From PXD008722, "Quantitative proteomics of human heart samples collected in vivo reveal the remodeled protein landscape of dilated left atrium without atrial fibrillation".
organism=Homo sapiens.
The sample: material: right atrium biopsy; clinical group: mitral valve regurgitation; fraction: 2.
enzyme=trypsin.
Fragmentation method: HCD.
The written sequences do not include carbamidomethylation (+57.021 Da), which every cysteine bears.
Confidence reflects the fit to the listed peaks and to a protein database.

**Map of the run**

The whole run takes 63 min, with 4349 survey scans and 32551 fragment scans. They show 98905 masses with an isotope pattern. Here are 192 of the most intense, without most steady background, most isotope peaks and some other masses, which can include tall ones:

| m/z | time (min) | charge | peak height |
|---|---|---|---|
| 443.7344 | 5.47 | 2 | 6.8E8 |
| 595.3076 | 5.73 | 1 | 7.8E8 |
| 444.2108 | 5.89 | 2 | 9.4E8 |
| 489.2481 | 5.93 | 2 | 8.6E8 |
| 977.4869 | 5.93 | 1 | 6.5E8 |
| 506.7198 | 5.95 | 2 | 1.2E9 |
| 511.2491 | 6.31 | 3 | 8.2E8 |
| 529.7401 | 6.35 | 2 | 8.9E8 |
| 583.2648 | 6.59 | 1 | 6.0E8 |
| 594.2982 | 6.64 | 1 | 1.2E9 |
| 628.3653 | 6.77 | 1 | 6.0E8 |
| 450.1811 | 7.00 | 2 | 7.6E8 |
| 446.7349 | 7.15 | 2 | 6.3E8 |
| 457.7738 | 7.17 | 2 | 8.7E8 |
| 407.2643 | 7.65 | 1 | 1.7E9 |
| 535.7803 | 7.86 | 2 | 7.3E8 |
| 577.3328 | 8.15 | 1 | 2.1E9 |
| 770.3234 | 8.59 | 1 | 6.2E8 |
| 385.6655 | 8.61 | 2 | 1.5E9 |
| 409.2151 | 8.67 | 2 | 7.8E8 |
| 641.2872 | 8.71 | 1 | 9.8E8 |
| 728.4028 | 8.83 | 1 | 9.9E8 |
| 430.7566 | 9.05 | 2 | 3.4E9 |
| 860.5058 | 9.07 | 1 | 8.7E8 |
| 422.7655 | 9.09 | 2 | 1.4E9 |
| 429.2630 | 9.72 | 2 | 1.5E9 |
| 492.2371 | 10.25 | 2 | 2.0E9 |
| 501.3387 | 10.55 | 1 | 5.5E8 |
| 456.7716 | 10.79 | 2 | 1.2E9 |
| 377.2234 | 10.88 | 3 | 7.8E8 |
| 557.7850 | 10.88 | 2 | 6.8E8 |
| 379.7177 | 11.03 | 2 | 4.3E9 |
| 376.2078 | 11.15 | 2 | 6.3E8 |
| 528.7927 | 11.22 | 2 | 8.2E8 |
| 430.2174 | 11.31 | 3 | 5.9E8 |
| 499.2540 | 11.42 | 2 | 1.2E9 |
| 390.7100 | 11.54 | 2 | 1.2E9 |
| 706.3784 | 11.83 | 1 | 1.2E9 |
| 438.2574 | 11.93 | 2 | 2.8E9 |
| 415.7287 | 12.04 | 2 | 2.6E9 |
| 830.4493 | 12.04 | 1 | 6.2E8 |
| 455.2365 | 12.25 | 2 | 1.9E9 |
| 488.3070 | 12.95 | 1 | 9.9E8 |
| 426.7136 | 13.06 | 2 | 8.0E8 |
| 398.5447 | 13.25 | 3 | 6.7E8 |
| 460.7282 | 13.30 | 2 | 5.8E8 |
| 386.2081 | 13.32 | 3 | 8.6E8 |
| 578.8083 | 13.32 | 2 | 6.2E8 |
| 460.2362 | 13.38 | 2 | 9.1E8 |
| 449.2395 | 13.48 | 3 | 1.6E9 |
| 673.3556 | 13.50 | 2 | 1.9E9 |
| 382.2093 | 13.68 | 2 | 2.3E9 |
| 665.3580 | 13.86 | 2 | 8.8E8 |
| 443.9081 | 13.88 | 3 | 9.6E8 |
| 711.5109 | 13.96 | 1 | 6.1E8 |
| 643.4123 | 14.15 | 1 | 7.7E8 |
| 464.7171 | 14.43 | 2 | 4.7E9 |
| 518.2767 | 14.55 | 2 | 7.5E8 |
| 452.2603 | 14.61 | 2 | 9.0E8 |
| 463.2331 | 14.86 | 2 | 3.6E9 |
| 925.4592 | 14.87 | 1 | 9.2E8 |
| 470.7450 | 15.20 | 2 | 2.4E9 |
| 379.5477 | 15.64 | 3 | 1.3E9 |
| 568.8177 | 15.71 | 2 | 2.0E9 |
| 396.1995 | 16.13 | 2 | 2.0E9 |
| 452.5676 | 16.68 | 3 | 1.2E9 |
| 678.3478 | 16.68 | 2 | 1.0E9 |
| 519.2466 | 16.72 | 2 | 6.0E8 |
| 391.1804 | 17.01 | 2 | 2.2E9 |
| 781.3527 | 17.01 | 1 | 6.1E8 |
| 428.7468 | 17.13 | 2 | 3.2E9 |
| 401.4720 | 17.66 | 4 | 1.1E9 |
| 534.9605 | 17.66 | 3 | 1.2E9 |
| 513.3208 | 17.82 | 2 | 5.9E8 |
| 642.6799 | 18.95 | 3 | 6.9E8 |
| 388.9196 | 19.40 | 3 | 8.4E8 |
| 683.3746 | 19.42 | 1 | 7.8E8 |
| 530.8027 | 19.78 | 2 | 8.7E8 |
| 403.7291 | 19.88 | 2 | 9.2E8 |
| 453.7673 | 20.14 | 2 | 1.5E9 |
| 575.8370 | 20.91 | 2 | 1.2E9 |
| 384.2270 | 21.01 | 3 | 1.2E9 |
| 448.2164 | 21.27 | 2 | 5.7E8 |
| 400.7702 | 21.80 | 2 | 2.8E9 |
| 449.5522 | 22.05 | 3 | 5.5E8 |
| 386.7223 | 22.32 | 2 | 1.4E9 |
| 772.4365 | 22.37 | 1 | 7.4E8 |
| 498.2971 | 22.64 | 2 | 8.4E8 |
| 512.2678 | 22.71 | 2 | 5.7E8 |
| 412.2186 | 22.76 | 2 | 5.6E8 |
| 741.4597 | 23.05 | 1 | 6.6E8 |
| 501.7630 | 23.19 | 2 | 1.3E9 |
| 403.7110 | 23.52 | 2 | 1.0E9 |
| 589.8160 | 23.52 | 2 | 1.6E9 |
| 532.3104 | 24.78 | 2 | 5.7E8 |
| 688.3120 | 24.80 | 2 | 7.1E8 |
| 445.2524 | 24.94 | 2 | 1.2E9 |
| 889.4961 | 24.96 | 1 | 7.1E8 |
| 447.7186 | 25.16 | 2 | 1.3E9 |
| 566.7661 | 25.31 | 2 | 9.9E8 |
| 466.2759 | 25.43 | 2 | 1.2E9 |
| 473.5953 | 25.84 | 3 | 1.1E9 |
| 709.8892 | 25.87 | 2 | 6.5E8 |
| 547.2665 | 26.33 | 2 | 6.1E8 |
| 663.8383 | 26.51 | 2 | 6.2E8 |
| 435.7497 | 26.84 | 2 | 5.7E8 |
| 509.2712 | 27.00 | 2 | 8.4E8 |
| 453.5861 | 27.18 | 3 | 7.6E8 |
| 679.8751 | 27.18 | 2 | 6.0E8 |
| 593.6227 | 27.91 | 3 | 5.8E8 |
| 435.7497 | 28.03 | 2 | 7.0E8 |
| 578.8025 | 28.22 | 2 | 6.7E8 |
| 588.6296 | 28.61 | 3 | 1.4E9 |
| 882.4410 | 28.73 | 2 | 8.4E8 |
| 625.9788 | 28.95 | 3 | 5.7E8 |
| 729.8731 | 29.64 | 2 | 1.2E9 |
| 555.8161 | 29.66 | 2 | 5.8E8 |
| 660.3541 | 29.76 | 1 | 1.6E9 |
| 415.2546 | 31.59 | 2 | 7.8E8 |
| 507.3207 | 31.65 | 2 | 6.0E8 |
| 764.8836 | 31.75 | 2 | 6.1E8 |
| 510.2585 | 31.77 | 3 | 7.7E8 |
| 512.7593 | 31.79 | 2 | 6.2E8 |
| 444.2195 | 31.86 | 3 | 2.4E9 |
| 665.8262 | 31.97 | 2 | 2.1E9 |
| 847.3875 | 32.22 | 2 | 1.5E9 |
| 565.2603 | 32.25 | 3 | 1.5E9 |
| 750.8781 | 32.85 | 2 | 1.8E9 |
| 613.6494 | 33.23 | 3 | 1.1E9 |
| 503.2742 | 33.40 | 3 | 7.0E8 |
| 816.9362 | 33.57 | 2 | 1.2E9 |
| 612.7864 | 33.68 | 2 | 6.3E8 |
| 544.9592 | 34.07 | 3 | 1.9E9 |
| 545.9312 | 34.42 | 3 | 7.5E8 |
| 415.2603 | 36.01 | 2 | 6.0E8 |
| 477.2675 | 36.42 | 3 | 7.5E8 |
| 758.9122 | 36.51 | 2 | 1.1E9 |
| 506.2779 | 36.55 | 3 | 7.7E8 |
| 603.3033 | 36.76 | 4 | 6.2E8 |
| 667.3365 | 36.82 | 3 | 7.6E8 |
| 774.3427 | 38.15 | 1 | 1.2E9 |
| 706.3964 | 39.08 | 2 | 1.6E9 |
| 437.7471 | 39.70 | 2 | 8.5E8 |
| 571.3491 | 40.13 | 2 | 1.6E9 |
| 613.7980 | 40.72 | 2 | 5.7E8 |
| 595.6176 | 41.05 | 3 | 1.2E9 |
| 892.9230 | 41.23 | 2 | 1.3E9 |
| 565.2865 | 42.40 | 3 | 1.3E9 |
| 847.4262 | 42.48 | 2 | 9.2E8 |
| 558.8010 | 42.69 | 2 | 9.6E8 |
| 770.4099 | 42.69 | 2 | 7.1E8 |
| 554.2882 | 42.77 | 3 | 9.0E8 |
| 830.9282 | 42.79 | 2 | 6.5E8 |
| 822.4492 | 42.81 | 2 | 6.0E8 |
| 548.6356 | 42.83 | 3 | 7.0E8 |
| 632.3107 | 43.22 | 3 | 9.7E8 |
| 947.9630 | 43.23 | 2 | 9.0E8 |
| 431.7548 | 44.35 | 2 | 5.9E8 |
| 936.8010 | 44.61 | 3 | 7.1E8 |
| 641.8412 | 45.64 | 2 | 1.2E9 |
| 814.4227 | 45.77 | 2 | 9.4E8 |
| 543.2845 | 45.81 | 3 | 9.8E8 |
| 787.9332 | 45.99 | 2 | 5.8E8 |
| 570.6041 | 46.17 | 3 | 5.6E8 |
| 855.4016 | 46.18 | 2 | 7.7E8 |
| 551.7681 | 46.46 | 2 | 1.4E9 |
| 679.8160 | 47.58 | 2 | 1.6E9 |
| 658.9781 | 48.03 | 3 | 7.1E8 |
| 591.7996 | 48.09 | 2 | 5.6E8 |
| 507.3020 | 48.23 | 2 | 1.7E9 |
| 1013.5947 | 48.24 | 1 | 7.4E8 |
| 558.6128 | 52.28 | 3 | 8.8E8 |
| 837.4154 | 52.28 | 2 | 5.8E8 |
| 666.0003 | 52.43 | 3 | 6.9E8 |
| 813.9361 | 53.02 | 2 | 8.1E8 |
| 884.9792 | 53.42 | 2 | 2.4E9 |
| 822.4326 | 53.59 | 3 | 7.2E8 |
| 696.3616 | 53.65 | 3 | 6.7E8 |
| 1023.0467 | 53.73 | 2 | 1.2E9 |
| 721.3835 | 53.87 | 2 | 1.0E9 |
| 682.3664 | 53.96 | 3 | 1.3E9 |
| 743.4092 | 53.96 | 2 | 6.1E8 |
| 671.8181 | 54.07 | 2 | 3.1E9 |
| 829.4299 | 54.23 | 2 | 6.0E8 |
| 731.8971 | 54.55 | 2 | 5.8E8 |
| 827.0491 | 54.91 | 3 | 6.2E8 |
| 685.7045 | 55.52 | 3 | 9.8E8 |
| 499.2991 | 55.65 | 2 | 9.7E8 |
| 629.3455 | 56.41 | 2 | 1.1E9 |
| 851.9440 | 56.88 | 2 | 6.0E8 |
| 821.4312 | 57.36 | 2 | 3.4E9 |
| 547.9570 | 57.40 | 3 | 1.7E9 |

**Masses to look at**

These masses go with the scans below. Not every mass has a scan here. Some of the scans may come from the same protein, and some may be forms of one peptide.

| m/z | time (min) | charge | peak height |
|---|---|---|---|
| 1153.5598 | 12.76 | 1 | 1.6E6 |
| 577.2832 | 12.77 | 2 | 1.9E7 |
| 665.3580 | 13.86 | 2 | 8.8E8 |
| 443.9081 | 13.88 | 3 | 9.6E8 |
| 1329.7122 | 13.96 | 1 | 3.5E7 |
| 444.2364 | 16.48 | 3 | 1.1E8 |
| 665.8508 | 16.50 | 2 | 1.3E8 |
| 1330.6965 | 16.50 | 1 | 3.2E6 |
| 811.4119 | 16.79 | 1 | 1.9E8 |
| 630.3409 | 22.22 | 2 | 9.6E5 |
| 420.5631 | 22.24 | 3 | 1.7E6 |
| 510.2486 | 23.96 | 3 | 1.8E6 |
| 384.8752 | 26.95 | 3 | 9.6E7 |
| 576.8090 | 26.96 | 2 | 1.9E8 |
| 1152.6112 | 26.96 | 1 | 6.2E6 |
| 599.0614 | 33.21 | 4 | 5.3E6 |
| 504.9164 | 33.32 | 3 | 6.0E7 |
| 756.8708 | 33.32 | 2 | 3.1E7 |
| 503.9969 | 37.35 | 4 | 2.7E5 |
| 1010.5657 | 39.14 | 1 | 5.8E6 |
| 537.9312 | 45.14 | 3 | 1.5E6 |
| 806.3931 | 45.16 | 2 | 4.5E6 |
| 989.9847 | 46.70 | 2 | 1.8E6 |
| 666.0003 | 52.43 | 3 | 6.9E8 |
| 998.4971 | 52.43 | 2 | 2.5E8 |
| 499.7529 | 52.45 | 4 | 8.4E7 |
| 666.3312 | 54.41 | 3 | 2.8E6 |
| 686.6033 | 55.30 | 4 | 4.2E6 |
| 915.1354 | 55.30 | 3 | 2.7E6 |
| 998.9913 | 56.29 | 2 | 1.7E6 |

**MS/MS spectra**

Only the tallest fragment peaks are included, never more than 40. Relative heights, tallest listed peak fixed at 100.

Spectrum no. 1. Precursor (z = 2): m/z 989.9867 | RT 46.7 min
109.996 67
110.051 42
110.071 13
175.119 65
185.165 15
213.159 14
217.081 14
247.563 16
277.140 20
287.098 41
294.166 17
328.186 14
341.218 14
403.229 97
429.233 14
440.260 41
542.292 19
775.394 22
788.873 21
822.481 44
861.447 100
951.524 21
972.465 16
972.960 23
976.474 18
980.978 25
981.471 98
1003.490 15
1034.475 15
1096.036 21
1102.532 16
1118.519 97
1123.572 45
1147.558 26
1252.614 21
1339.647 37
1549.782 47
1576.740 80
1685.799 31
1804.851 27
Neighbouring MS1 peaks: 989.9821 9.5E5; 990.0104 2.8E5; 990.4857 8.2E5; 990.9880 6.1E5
Candidates:
1) HRLQN[-17.0265]EIEDLMVDVER, 25%
2) HRLQ[-17.0265]NEIEDLMVDVER, 10%
3) none of these, 65%
What each peak is (top candidate): 861.447 [y7+]; 981.471 [prec-NH3++]; 1118.519 [b9+]; 403.229 [y3+]; 1576.740 [b13+]; 175.119 [y1+]; 1685.799 [y14+]; 1804.851 [b15+]; 980.978 [prec-H2O++]; 788.873 [b13++]; 277.140 [b2-NH3+]; 976.474 [y8+]; 294.166 [b2+]; 1003.490 [b8+]; 110.071 [imm(H)]

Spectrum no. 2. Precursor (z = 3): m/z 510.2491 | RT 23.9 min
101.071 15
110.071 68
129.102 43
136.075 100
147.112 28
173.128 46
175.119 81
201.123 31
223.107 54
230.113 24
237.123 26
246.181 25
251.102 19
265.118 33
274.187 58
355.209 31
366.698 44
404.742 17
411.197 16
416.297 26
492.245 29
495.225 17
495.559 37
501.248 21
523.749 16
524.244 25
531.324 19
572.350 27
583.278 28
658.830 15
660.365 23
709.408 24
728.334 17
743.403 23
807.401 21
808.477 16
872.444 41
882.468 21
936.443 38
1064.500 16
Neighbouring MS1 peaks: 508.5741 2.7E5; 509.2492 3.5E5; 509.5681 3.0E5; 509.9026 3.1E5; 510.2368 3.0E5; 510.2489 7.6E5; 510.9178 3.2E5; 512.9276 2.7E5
Candidates:
1) LSYTQQ[+0.9840]M[+15.9949]EDLKR, 95%
What each peak is: 136.075 [imm(Y)]; 175.119 [y1+]; 173.128 [a2+]; 872.444 [y7-CH4SO+]; 936.443 [y7+]; 201.123 [b2+]; 583.278 [y9++]; 416.297 [y3+]; 524.244 [y8-NH3++]; 660.365 [y5+]; 743.403 [y6-CH4SO+]; 807.401 [y6+]; 531.324 [y4+]; 523.749 [y8-H2O++]; 1064.500 [y8+]; 101.071 [imm(Q)]

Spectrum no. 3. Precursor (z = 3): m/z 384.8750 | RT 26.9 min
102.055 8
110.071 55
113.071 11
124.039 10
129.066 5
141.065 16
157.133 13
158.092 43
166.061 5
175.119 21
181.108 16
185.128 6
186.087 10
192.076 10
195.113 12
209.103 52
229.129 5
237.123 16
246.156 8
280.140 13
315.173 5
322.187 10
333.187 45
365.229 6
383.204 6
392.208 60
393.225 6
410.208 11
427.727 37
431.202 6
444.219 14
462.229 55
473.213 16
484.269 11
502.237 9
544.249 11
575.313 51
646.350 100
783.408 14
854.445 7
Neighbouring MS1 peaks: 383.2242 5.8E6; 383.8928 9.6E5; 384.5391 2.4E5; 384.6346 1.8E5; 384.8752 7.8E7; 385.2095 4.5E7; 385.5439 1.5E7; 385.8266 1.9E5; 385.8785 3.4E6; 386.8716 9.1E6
Candidates:
1) NALAHALQ[+0.9840]SAR, 99%
What each peak is: 646.350 [y6+]; 392.208 [y7++]; 110.071 [imm(H)]; 462.229 [y4+]; 209.103 [int. AH]; 575.313 [y5+]; 333.187 [y3+]; 158.092 [a2+]; 427.727 [y8++]; 175.119 [y1+]; 181.108 [int. AH-CO]; 444.219 [y4-H2O+]; 783.408 [y7+]; 157.133 [int. AL-CO]; 280.140 [int. AHA]; 484.269 [y9++]; 186.087 [b2+]; 322.187 [int. LAH]; 246.156 [y2+]; 854.445 [y8+]; 393.225 [int. ALAH]; 185.128 [int. AL]; 383.204 [y7-H2O++]; 315.173 [y3-H2O+]; 229.129 [y2-NH3+]

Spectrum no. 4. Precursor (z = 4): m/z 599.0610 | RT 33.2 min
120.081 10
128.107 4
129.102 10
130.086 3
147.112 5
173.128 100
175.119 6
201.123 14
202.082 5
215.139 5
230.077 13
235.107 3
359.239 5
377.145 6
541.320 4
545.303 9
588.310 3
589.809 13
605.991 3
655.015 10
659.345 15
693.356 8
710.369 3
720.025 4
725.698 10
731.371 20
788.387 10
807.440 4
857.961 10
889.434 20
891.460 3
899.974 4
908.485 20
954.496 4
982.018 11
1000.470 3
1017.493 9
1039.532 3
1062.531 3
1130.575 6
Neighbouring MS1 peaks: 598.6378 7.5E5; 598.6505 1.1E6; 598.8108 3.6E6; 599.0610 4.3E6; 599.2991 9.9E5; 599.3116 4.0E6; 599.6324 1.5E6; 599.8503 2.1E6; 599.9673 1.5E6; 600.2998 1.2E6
Candidates:
1) SLNDFTTQRAKLQTENGELAR at M+1, 99%
What each peak is: 173.128 [a2+]; 731.371 [y19+++]; 889.434 [y8+]; 908.485 [y16++]; 659.345 [y6+]; 201.123 [b2+]; 230.077 [int. ND]; 982.018 [y17++]; 857.961 [y15++]; 655.015 [y17+++]; 120.081 [imm(F)]; 788.387 [y7+]; 1017.493 [y9+]; 545.303 [y5+]; 693.356 [y18+++]; 377.145 [int. NDF]; 175.119 [y1+]; 1130.575 [y10+]; 359.239 [y3+]; 202.082 [int. ND-CO]; 899.974 [y16-NH3++]; 807.440 [y14++]; 1000.470 [y9-NH3+]; 605.991 [y16+++]; 1039.532 [y18++]

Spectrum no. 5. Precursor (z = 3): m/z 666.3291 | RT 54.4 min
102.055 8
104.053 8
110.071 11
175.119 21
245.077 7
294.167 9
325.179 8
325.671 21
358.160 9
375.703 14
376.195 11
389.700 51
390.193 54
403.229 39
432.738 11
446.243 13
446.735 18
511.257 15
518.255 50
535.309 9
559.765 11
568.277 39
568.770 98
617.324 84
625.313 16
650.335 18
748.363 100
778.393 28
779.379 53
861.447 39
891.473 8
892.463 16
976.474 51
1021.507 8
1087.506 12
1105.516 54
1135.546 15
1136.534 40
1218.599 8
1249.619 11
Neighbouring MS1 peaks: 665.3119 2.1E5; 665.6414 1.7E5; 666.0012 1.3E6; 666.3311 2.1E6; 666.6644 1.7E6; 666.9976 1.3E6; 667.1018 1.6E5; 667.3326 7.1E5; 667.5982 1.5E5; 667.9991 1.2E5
Candidates:
1) HRLQN[+0.9840]EIEDLMVDVER, 90%
2) HRLQ[+0.9840]NEIEDLMVDVER, 10%
What each peak is (top candidate): 748.363 [y6+]; 568.770 [b9++]; 617.324 [y5+]; 390.193 [b6++]; 1105.516 [y9+]; 779.379 [b6+]; 976.474 [y8+]; 518.255 [y4+]; 1136.534 [b9+]; 403.229 [y3+]; 861.447 [y7+]; 175.119 [y1+]; 325.671 [b5++]; 650.335 [b5+]; 446.735 [b7++]; 625.313 [b10++]; 892.463 [b7+]; 511.257 [b8++]; 1087.506 [y9-H2O+]; 559.765 [b9-H2O++]; 110.071 [imm(H)]; 1249.619 [b10+]; 358.160 [int. N[+0.9840]EI]; 294.167 [b2+]; 535.309 [b4+]; 102.055 [imm(E)]; 1218.599 [y10+]; 1021.507 [b8+]; 104.053 [imm(M)]; 245.077 [int. N[+0.9840]E]

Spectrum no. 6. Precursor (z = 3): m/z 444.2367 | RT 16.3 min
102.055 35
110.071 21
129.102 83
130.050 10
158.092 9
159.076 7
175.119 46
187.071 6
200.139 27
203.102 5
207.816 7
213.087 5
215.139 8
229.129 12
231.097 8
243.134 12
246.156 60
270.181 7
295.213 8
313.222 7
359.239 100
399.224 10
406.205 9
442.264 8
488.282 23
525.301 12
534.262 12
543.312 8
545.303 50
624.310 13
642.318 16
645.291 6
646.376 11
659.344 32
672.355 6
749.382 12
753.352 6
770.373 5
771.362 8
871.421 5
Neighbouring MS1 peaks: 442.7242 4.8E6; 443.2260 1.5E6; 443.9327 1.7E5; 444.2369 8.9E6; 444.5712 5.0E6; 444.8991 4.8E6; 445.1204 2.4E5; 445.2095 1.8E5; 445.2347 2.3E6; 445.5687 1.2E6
Candidates:
1) AKLQ[+0.9840]TENGELAR, 98%
What each peak is: 359.239 [y3+]; 246.156 [y2+]; 545.303 [y5+]; 175.119 [y1+]; 102.055 [imm(E)]; 659.344 [y6+]; 200.139 [b2+]; 488.282 [y4+]; 642.318 [y6-NH3+]; 229.129 [y2-NH3+]; 525.301 [b5-H2O+]; 243.134 [int. LQ[+0.9840]]; 158.092 [y1-NH3+]; 231.097 [int. Q[+0.9840]T]; 295.213 [b3-H2O+]; 442.264 [b4+]; 771.362 [y7-NH3+]; 543.312 [b5+]; 215.139 [int. LQ[+0.9840]-CO]; 313.222 [b3+]; 159.076 [int. GE-CO]; 187.071 [int. GE]; 672.355 [b6+]; 770.373 [y7-H2O+]; 203.102 [int. Q[+0.9840]T-CO]; 871.421 [y8-H2O+]; 213.087 [int. Q[+0.9840]T-H2O]

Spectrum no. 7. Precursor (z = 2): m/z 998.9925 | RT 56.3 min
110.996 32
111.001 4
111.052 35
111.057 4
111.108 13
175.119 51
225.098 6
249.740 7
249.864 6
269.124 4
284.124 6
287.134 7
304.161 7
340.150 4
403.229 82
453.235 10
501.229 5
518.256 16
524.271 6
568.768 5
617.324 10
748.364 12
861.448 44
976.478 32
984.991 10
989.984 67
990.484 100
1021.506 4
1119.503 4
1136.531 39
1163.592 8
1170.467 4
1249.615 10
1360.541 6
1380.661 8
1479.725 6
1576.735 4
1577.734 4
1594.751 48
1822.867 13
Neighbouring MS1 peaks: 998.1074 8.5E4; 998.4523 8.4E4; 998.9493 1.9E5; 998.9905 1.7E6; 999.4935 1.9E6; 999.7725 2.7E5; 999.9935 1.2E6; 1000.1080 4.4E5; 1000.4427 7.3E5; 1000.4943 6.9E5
The same neutral mass as scan 5, in a different charge state, but 2 min later. A modification may sit on another residue here, which would move the fragments between the two sites. Recurring here: scan 5's b10+, y1+, y3+, y4+, y5+, y6+, y7+ and y8+.
Candidates:
1) HRLQ[+0.9840]NEIEDLMVDVER, 55%
2) HRLQN[+0.9840]EIEDLMVDVER, 35%
What each peak is (top candidate): 990.484 [prec-NH3++]; 403.229 [y3+]; 989.984 [prec-H2O++]; 175.119 [y1+]; 1594.751 [b13+]; 861.448 [y7+]; 1136.531 [b9+]; 976.478 [y8+]; 518.256 [y4+]; 1822.867 [b15+]; 748.364 [y6+]; 617.324 [y5+]; 1249.615 [b10+]; 1380.661 [b11+]; 287.134 [y2-NH3+]; 304.161 [y2+]; 1479.725 [b12+]; 568.768 [b9++]; 501.229 [y4-NH3+]; 1577.734 [b13-NH3+]; 1576.735 [b13-H2O+]; 1119.503 [b9-NH3+]; 1021.506 [b8+]

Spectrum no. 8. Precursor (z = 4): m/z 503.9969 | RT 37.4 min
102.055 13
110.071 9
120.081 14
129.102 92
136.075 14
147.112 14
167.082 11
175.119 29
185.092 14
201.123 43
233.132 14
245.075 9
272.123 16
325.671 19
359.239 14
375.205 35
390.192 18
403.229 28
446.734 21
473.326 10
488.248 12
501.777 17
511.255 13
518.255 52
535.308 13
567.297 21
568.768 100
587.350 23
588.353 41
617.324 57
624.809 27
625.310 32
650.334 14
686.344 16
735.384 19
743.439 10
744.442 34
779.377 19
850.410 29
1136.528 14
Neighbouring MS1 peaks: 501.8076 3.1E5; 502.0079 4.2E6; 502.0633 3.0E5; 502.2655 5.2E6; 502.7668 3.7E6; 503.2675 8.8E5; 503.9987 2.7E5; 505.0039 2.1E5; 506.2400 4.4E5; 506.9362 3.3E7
Relative to scan 5, the neutral mass is about 15.99 Da heavier. The peaks in common include scan 5's b8++, b9+, b9++, b10++, y1+, y3+, y4+ and y5+.
Candidates:
1) HRLQN[+0.9840]EIEDLM[+15.9949]VDVER, 90%
2) HRLQ[+0.9840]NEIEDLM[+15.9949]VDVER, 5%
What each peak is (top candidate): 568.768 [b9++]; 617.324 [y5+]; 518.255 [y4+]; 625.310 [b10++]; 175.119 [y1+]; 403.229 [y3+]; 446.734 [b7++]; 779.377 [b6+]; 325.671 [b5++]; 390.192 [b6++]; 1136.528 [b9+]; 650.334 [b5+]; 535.308 [b4+]; 511.255 [b8++]; 102.055 [imm(E)]; 110.071 [imm(H)]; 245.075 [int. N[+0.9840]E]

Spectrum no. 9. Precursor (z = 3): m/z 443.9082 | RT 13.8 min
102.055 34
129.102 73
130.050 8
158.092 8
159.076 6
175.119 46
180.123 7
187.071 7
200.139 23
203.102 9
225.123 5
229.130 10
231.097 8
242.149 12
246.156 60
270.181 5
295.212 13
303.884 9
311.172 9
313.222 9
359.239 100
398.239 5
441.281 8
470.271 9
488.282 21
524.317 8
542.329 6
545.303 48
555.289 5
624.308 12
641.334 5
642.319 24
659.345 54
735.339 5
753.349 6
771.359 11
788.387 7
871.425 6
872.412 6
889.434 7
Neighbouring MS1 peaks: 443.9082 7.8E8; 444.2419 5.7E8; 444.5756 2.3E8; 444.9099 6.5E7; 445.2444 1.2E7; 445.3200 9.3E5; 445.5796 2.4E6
Relative to scan 6, the neutral mass is about 0.99 Da lighter. The peaks in common include that scan's b2+, b3+, y1+, y2+, y3+, y4+, y5+ and y6+. Shifted by that mass: that scan's b4+ to 441.281, b5+ to 542.329.
Candidates:
1) AKLQTENGELAR, 99%
What each peak is: 359.239 [y3+]; 246.156 [y2+]; 659.345 [y6+]; 545.303 [y5+]; 175.119 [y1+]; 102.055 [imm(E)]; 642.319 [y6-NH3+]; 200.139 [b2+]; 488.282 [y4+]; 295.212 [b3-H2O+]; 242.149 [int. LQ]; 771.359 [y7-NH3+]; 229.130 [y2-NH3+]; 203.102 [int. TE-CO]; 470.271 [y4-H2O+]; 313.222 [b3+]; 524.317 [b5-H2O+]; 441.281 [b4+]; 158.092 [y1-NH3+]; 231.097 [int. TE]; 788.387 [y7+]; 180.123 [y3++]; 889.434 [y8+]; 187.071 [int. GE]; 542.329 [b5+]; 159.076 [int. GE-CO]; 872.412 [y8-NH3+]; 871.425 [y8-H2O+]; 641.334 [y6-H2O+]

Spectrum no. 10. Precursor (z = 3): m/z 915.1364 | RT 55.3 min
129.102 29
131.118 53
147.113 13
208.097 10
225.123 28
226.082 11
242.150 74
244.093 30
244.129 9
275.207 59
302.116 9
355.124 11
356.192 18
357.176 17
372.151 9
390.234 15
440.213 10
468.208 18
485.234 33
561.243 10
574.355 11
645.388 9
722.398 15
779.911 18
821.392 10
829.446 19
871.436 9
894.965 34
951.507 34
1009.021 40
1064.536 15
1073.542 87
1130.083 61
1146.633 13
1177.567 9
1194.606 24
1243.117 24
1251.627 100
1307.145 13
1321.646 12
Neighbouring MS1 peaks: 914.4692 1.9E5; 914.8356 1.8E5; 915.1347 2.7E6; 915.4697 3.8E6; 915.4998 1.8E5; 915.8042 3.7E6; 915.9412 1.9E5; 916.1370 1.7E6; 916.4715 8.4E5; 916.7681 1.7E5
Candidates:
1) LQNEIEDLMVDVERSNAAAAALDKK, 99%
What each peak is: 1251.627 [y23++]; 1073.542 [y20++]; 242.150 [b2+]; 1130.083 [y21++]; 275.207 [y2+]; 1009.021 [y19++]; 894.965 [y17++]; 951.507 [y18++]; 485.234 [b4+]; 244.093 [int. NE]; 129.102 [y1-H2O+]; 225.123 [b2-NH3+]; 1243.117 [y23-NH3++]; 1194.606 [y22++]; 829.446 [y16++]; 468.208 [b4-NH3+]; 356.192 [b3+]; 779.911 [y15++]; 357.176 [int. NEI]; 1064.536 [y20-H2O++]; 722.398 [y14++]; 390.234 [y3+]; 1307.145 [y24-NH3++]; 147.113 [y1+]; 226.082 [int. NE-H2O]; 574.355 [y5+]; 372.151 [int. QNE]; 244.129 [int. DK]; 645.388 [y6+]

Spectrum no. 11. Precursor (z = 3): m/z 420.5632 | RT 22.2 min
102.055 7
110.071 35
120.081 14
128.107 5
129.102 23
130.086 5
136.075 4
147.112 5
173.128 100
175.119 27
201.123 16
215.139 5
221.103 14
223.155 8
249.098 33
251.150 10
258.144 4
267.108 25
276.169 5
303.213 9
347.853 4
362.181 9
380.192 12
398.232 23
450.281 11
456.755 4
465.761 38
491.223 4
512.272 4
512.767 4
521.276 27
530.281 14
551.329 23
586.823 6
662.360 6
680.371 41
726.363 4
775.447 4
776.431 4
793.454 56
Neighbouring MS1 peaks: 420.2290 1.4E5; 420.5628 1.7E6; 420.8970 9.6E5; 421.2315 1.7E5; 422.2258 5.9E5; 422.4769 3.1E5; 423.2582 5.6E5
Candidates:
1) SLEHLETFKR, 99%
What each peak is: 173.128 [a2+]; 793.454 [y6+]; 680.371 [y5+]; 465.761 [y7++]; 110.071 [imm(H)]; 249.098 [int. EH-H2O]; 175.119 [y1+]; 521.276 [y8-H2O++]; 267.108 [int. EH]; 551.329 [y4+]; 201.123 [b2+]; 530.281 [y8++]; 120.081 [imm(F)]; 380.192 [int. LEH]; 450.281 [y3+]; 251.150 [int. HL]; 362.181 [int. LEH-H2O]; 303.213 [y2+]; 223.155 [int. HL-CO]; 102.055 [imm(E)]; 662.360 [y5-H2O+]; 586.823 [y9++]; 276.169 [y4++]; 775.447 [y6-H2O+]; 456.755 [y7-H2O++]; 776.431 [y6-NH3+]

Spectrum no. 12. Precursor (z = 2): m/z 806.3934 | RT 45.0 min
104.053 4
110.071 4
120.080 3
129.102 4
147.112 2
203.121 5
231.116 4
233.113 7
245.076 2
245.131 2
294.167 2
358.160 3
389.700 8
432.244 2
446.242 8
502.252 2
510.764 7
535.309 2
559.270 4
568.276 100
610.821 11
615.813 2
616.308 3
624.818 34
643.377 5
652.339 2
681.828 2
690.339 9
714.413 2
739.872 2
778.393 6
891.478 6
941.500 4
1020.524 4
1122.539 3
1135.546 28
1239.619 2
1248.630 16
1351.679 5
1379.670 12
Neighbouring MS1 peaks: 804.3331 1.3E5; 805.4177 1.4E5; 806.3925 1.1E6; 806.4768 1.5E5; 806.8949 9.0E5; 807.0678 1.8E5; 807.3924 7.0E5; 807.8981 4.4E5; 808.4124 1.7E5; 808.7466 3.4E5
Candidates:
1) HRLQNEIEDLMVD, 99%
What each peak is: 568.276 [b9++]; 624.818 [b10++]; 1135.546 [b9+]; 1248.630 [b10+]; 1379.670 [b11+]; 690.339 [b11++]; 389.700 [b6++]; 446.242 [b7++]; 510.764 [b8++]; 233.113 [y2+]; 778.393 [b6+]; 891.478 [b7+]; 1351.679 [a11+]; 203.121 [int. MV-CO]; 1020.524 [b8+]; 559.270 [b9-H2O++]; 231.116 [int. MV]; 110.071 [imm(H)]; 104.053 [imm(M)]; 358.160 [int. IED]; 616.308 [b10-NH3++]; 535.309 [b4+]; 615.813 [b10-H2O++]; 739.872 [b12++]; 245.076 [int. ED]; 294.167 [b2+]; 502.252 [b8-NH3++]; 681.828 [b11-NH3++]; 245.131 [int. LM]

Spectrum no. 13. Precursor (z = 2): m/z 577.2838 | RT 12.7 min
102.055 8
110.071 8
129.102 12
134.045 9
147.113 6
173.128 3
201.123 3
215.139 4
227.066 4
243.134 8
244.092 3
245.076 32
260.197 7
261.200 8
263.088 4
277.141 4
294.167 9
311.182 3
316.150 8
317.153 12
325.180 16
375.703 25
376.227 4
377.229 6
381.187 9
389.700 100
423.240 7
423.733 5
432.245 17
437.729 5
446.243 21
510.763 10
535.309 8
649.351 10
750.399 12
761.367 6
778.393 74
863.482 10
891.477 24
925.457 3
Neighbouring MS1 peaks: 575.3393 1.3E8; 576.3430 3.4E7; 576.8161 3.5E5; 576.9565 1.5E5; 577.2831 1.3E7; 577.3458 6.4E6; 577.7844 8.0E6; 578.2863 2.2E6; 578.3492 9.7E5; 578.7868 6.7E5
Compared with scan 12, the neutral mass is about 458.22 Da lighter. The peaks in common include that scan's b2+, b4+, b6+, b6++, b7+, b7++ and b8++.
Candidates:
1) HRLQNEIED, 99%
What each peak is: 389.700 [b6++]; 778.393 [b6+]; 245.076 [y2-H2O+]; 891.477 [b7+]; 446.243 [b7++]; 325.180 [b5++]; 750.399 [a6+]; 510.763 [b8++]; 649.351 [b5+]; 863.482 [a7+]; 294.167 [b2+]; 134.045 [y1+]; 381.187 [b6-NH3++]; 102.055 [imm(E)]; 535.309 [b4+]; 110.071 [imm(H)]; 243.134 [int. EI]; 761.367 [b6-NH3+]; 437.729 [b7-NH3++]; 215.139 [int. EI-CO]; 277.141 [b2-NH3+]; 263.088 [y2+]; 244.092 [int. NE]

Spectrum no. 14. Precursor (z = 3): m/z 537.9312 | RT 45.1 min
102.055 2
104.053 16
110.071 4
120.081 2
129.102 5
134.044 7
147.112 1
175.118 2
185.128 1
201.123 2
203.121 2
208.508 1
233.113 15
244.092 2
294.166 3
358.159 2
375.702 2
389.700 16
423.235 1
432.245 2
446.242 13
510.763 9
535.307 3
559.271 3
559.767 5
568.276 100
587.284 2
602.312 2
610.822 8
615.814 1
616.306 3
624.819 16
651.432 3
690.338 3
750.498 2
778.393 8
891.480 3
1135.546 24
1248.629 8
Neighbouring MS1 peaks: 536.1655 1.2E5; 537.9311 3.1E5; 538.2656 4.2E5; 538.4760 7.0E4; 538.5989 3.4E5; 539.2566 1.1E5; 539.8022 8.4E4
The same neutral mass as scan 12, in a different charge state and at about the same time. Recurring here: scan 12's b7++, b8++, b9+, b9++, b10+, b10++, b11++ and y2+.
Candidates:
1) HRLQNEIEDLMVD, 99%
What each peak is: 568.276 [b9++]; 1135.546 [b9+]; 624.819 [b10++]; 389.700 [b6++]; 104.053 [imm(M)]; 233.113 [y2+]; 446.242 [b7++]; 510.763 [b8++]; 778.393 [b6+]; 1248.629 [b10+]; 134.044 [y1+]; 559.767 [b9-NH3++]; 110.071 [imm(H)]; 559.271 [b9-H2O++]; 891.480 [b7+]; 616.306 [b10-NH3++]; 535.307 [b4+]; 690.338 [b11++]; 294.166 [b2+]; 358.159 [int. IED]; 244.092 [int. NE]; 102.055 [imm(E)]; 615.814 [b10-H2O++]

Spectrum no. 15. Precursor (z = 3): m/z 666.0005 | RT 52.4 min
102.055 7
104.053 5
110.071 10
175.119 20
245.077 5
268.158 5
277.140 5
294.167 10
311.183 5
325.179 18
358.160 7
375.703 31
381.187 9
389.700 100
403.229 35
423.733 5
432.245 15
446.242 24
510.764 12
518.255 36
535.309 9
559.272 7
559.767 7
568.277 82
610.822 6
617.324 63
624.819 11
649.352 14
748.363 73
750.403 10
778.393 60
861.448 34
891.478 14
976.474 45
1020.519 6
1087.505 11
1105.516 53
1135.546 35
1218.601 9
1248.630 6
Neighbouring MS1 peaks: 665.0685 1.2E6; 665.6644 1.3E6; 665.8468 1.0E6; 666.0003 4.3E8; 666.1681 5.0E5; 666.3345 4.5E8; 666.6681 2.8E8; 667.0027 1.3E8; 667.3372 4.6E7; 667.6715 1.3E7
Compared with scan 5, the neutral mass is about 0.99 Da lighter. Recurring here: scan 5's y3+, y4+, y5+, y6+, y7+, y8+, y9+ and y10+. Moved by the same mass, divided by the ion's charge: scan 5's b5+ to 649.352, b5++ to 325.179, b6+ to 778.393, b6++ to 389.700, b7+ to 891.478.
Candidates:
1) HRLQNEIEDLMVDVER, 99%
What each peak is: 389.700 [b6++]; 568.277 [b9++]; 748.363 [y6+]; 617.324 [y5+]; 778.393 [b6+]; 1105.516 [y9+]; 976.474 [y8+]; 518.255 [y4+]; 403.229 [y3+]; 1135.546 [b9+]; 861.448 [y7+]; 446.242 [b7++]; 175.119 [y1+]; 325.179 [b5++]; 649.352 [b5+]; 891.478 [b7+]; 510.764 [b8++]; 624.819 [b10++]; 1087.505 [y9-H2O+]; 110.071 [imm(H)]; 294.167 [b2+]; 750.403 [a6+]; 535.309 [b4+]; 381.187 [b6-NH3++]; 1218.601 [y10+]; 102.055 [imm(E)]; 559.767 [b9-NH3++]; 559.272 [b9-H2O++]; 358.160 [int. IED]; 1020.519 [b8+]; 1248.630 [b10+]; 277.140 [b2-NH3+]; 104.053 [imm(M)]; 245.077 [int. ED]; 268.158 [b4++]

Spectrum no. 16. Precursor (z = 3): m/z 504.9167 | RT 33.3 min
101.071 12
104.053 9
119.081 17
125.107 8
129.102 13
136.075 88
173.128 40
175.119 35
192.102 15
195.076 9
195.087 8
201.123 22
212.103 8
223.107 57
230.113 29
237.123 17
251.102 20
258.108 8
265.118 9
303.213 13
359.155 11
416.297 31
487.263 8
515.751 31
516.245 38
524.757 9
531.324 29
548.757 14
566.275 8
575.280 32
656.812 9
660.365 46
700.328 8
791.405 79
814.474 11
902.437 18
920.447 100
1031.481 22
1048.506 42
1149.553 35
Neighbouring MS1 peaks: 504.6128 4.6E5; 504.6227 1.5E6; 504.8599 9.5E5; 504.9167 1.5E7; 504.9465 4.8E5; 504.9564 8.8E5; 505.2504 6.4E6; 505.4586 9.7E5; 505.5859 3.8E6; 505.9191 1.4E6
Compared with scan 2, the neutral mass is about 16.00 Da lighter. Shared peaks include that scan's b2+, y1+, y3+, y4+ and y5+. Shifted by that mass, divided by the ion's charge: scan 2's y6+ to 791.405, y7+ to 920.447, y8+ to 1048.506, y9++ to 575.280.
Candidates:
1) LSYTQQ[+0.9840]MEDLKR, 98%
What each peak is: 920.447 [y7+]; 136.075 [imm(Y)]; 791.405 [y6+]; 223.107 [int. SY-CO]; 660.365 [y5+]; 1048.506 [y8+]; 173.128 [a2+]; 516.245 [y8-NH3++]; 175.119 [y1+]; 1149.553 [y9+]; 575.280 [y9++]; 515.751 [y8-H2O++]; 416.297 [y3+]; 531.324 [y4+]; 230.113 [int. TQ]; 1031.481 [y8-NH3+]; 201.123 [b2+]; 251.102 [int. SY]; 902.437 [y7-H2O+]; 237.123 [int. YT-CO]; 303.213 [y2+]; 101.071 [imm(Q)]; 359.155 [int. TQQ[+0.9840]]; 265.118 [int. YT]; 524.757 [y8++]; 104.053 [imm(M)]; 656.812 [y10++]; 700.328 [y11++]; 566.275 [y9-H2O++]; 258.108 [int. QQ[+0.9840]]; 212.103 [int. TQ-H2O]

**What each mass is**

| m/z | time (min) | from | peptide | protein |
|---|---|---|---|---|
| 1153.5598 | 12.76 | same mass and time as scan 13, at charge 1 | HRLQNEIED | MYH6 (or a close relative) |
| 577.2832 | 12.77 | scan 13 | HRLQNEIED | MYH6 (or a close relative) |
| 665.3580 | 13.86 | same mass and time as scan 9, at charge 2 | AKLQTENGELAR | MYH6 |
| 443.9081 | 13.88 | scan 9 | AKLQTENGELAR | MYH6 |
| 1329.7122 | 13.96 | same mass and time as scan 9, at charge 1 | AKLQTENGELAR | MYH6 |
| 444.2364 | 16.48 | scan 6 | AKLQ[+0.9840]TENGELAR | MYH6 |
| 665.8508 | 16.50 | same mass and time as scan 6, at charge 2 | AKLQ[+0.9840]TENGELAR | MYH6 |
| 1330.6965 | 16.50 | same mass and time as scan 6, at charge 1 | AKLQ[+0.9840]TENGELAR | MYH6 |
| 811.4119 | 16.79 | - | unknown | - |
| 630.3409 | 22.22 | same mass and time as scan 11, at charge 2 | SLEHLETFKR | MYH6 (or a close relative) |
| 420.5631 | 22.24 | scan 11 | SLEHLETFKR | MYH6 (or a close relative) |
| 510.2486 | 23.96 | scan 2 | LSYTQQ[+0.9840]M[+15.9949]EDLKR | MYH6 |
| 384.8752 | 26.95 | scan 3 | NALAHALQ[+0.9840]SAR | MYH6 (or a close relative) |
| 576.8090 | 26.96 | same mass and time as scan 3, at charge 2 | NALAHALQ[+0.9840]SAR | MYH6 (or a close relative) |
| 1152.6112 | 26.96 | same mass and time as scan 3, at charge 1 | NALAHALQ[+0.9840]SAR | MYH6 (or a close relative) |
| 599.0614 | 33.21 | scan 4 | SLNDFTTQRAKLQTENGELAR at M+1 | MYH6 |
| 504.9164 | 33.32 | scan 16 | LSYTQQ[+0.9840]MEDLKR | MYH6 |
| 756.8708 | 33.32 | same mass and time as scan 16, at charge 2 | LSYTQQ[+0.9840]MEDLKR | MYH6 |
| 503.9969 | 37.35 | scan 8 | HRLQN[+0.9840]EIEDLM[+15.9949]VDVER (site uncertain) | MYH6 (or a close relative) |
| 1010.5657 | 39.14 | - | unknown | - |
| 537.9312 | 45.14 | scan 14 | HRLQNEIEDLMVD | MYH6 (or a close relative) |
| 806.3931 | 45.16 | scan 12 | HRLQNEIEDLMVD | MYH6 (or a close relative) |
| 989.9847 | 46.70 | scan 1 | HRLQN[-17.0265]EIEDLMVDVER (only a guess) | MYH6 (or a close relative), if the peptide is right |
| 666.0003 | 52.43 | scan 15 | HRLQNEIEDLMVDVER | MYH6 (or a close relative) |
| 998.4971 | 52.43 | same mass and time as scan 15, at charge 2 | HRLQNEIEDLMVDVER | MYH6 (or a close relative) |
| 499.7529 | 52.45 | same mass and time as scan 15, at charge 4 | HRLQNEIEDLMVDVER | MYH6 (or a close relative) |
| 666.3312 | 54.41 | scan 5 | HRLQN[+0.9840]EIEDLMVDVER (site uncertain) | MYH6 (or a close relative) |
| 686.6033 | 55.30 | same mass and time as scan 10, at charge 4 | LQNEIEDLMVDVERSNAAAAALDKK | MYH6 (or a close relative) |
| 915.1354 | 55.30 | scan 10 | LQNEIEDLMVDVERSNAAAAALDKK | MYH6 (or a close relative) |
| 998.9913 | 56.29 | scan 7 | HRLQ[+0.9840]NEIEDLMVDVER (site uncertain) | MYH6 (or a close relative) |

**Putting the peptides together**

- Scans 2, 3, 4, 5, 6, 7, 8, 9, 10, 11, 12, 13, 14, 15 and 16: 9 peptides of Myosin-6 (MYH6, P13533). These scans cover residues 1271-1291, 1308-1319, 1329-1339, 1421-1447 and 1493-1502 of its 1939 residues. 6 of the peptides could also come from a close relative. Scan 1 may belong here too.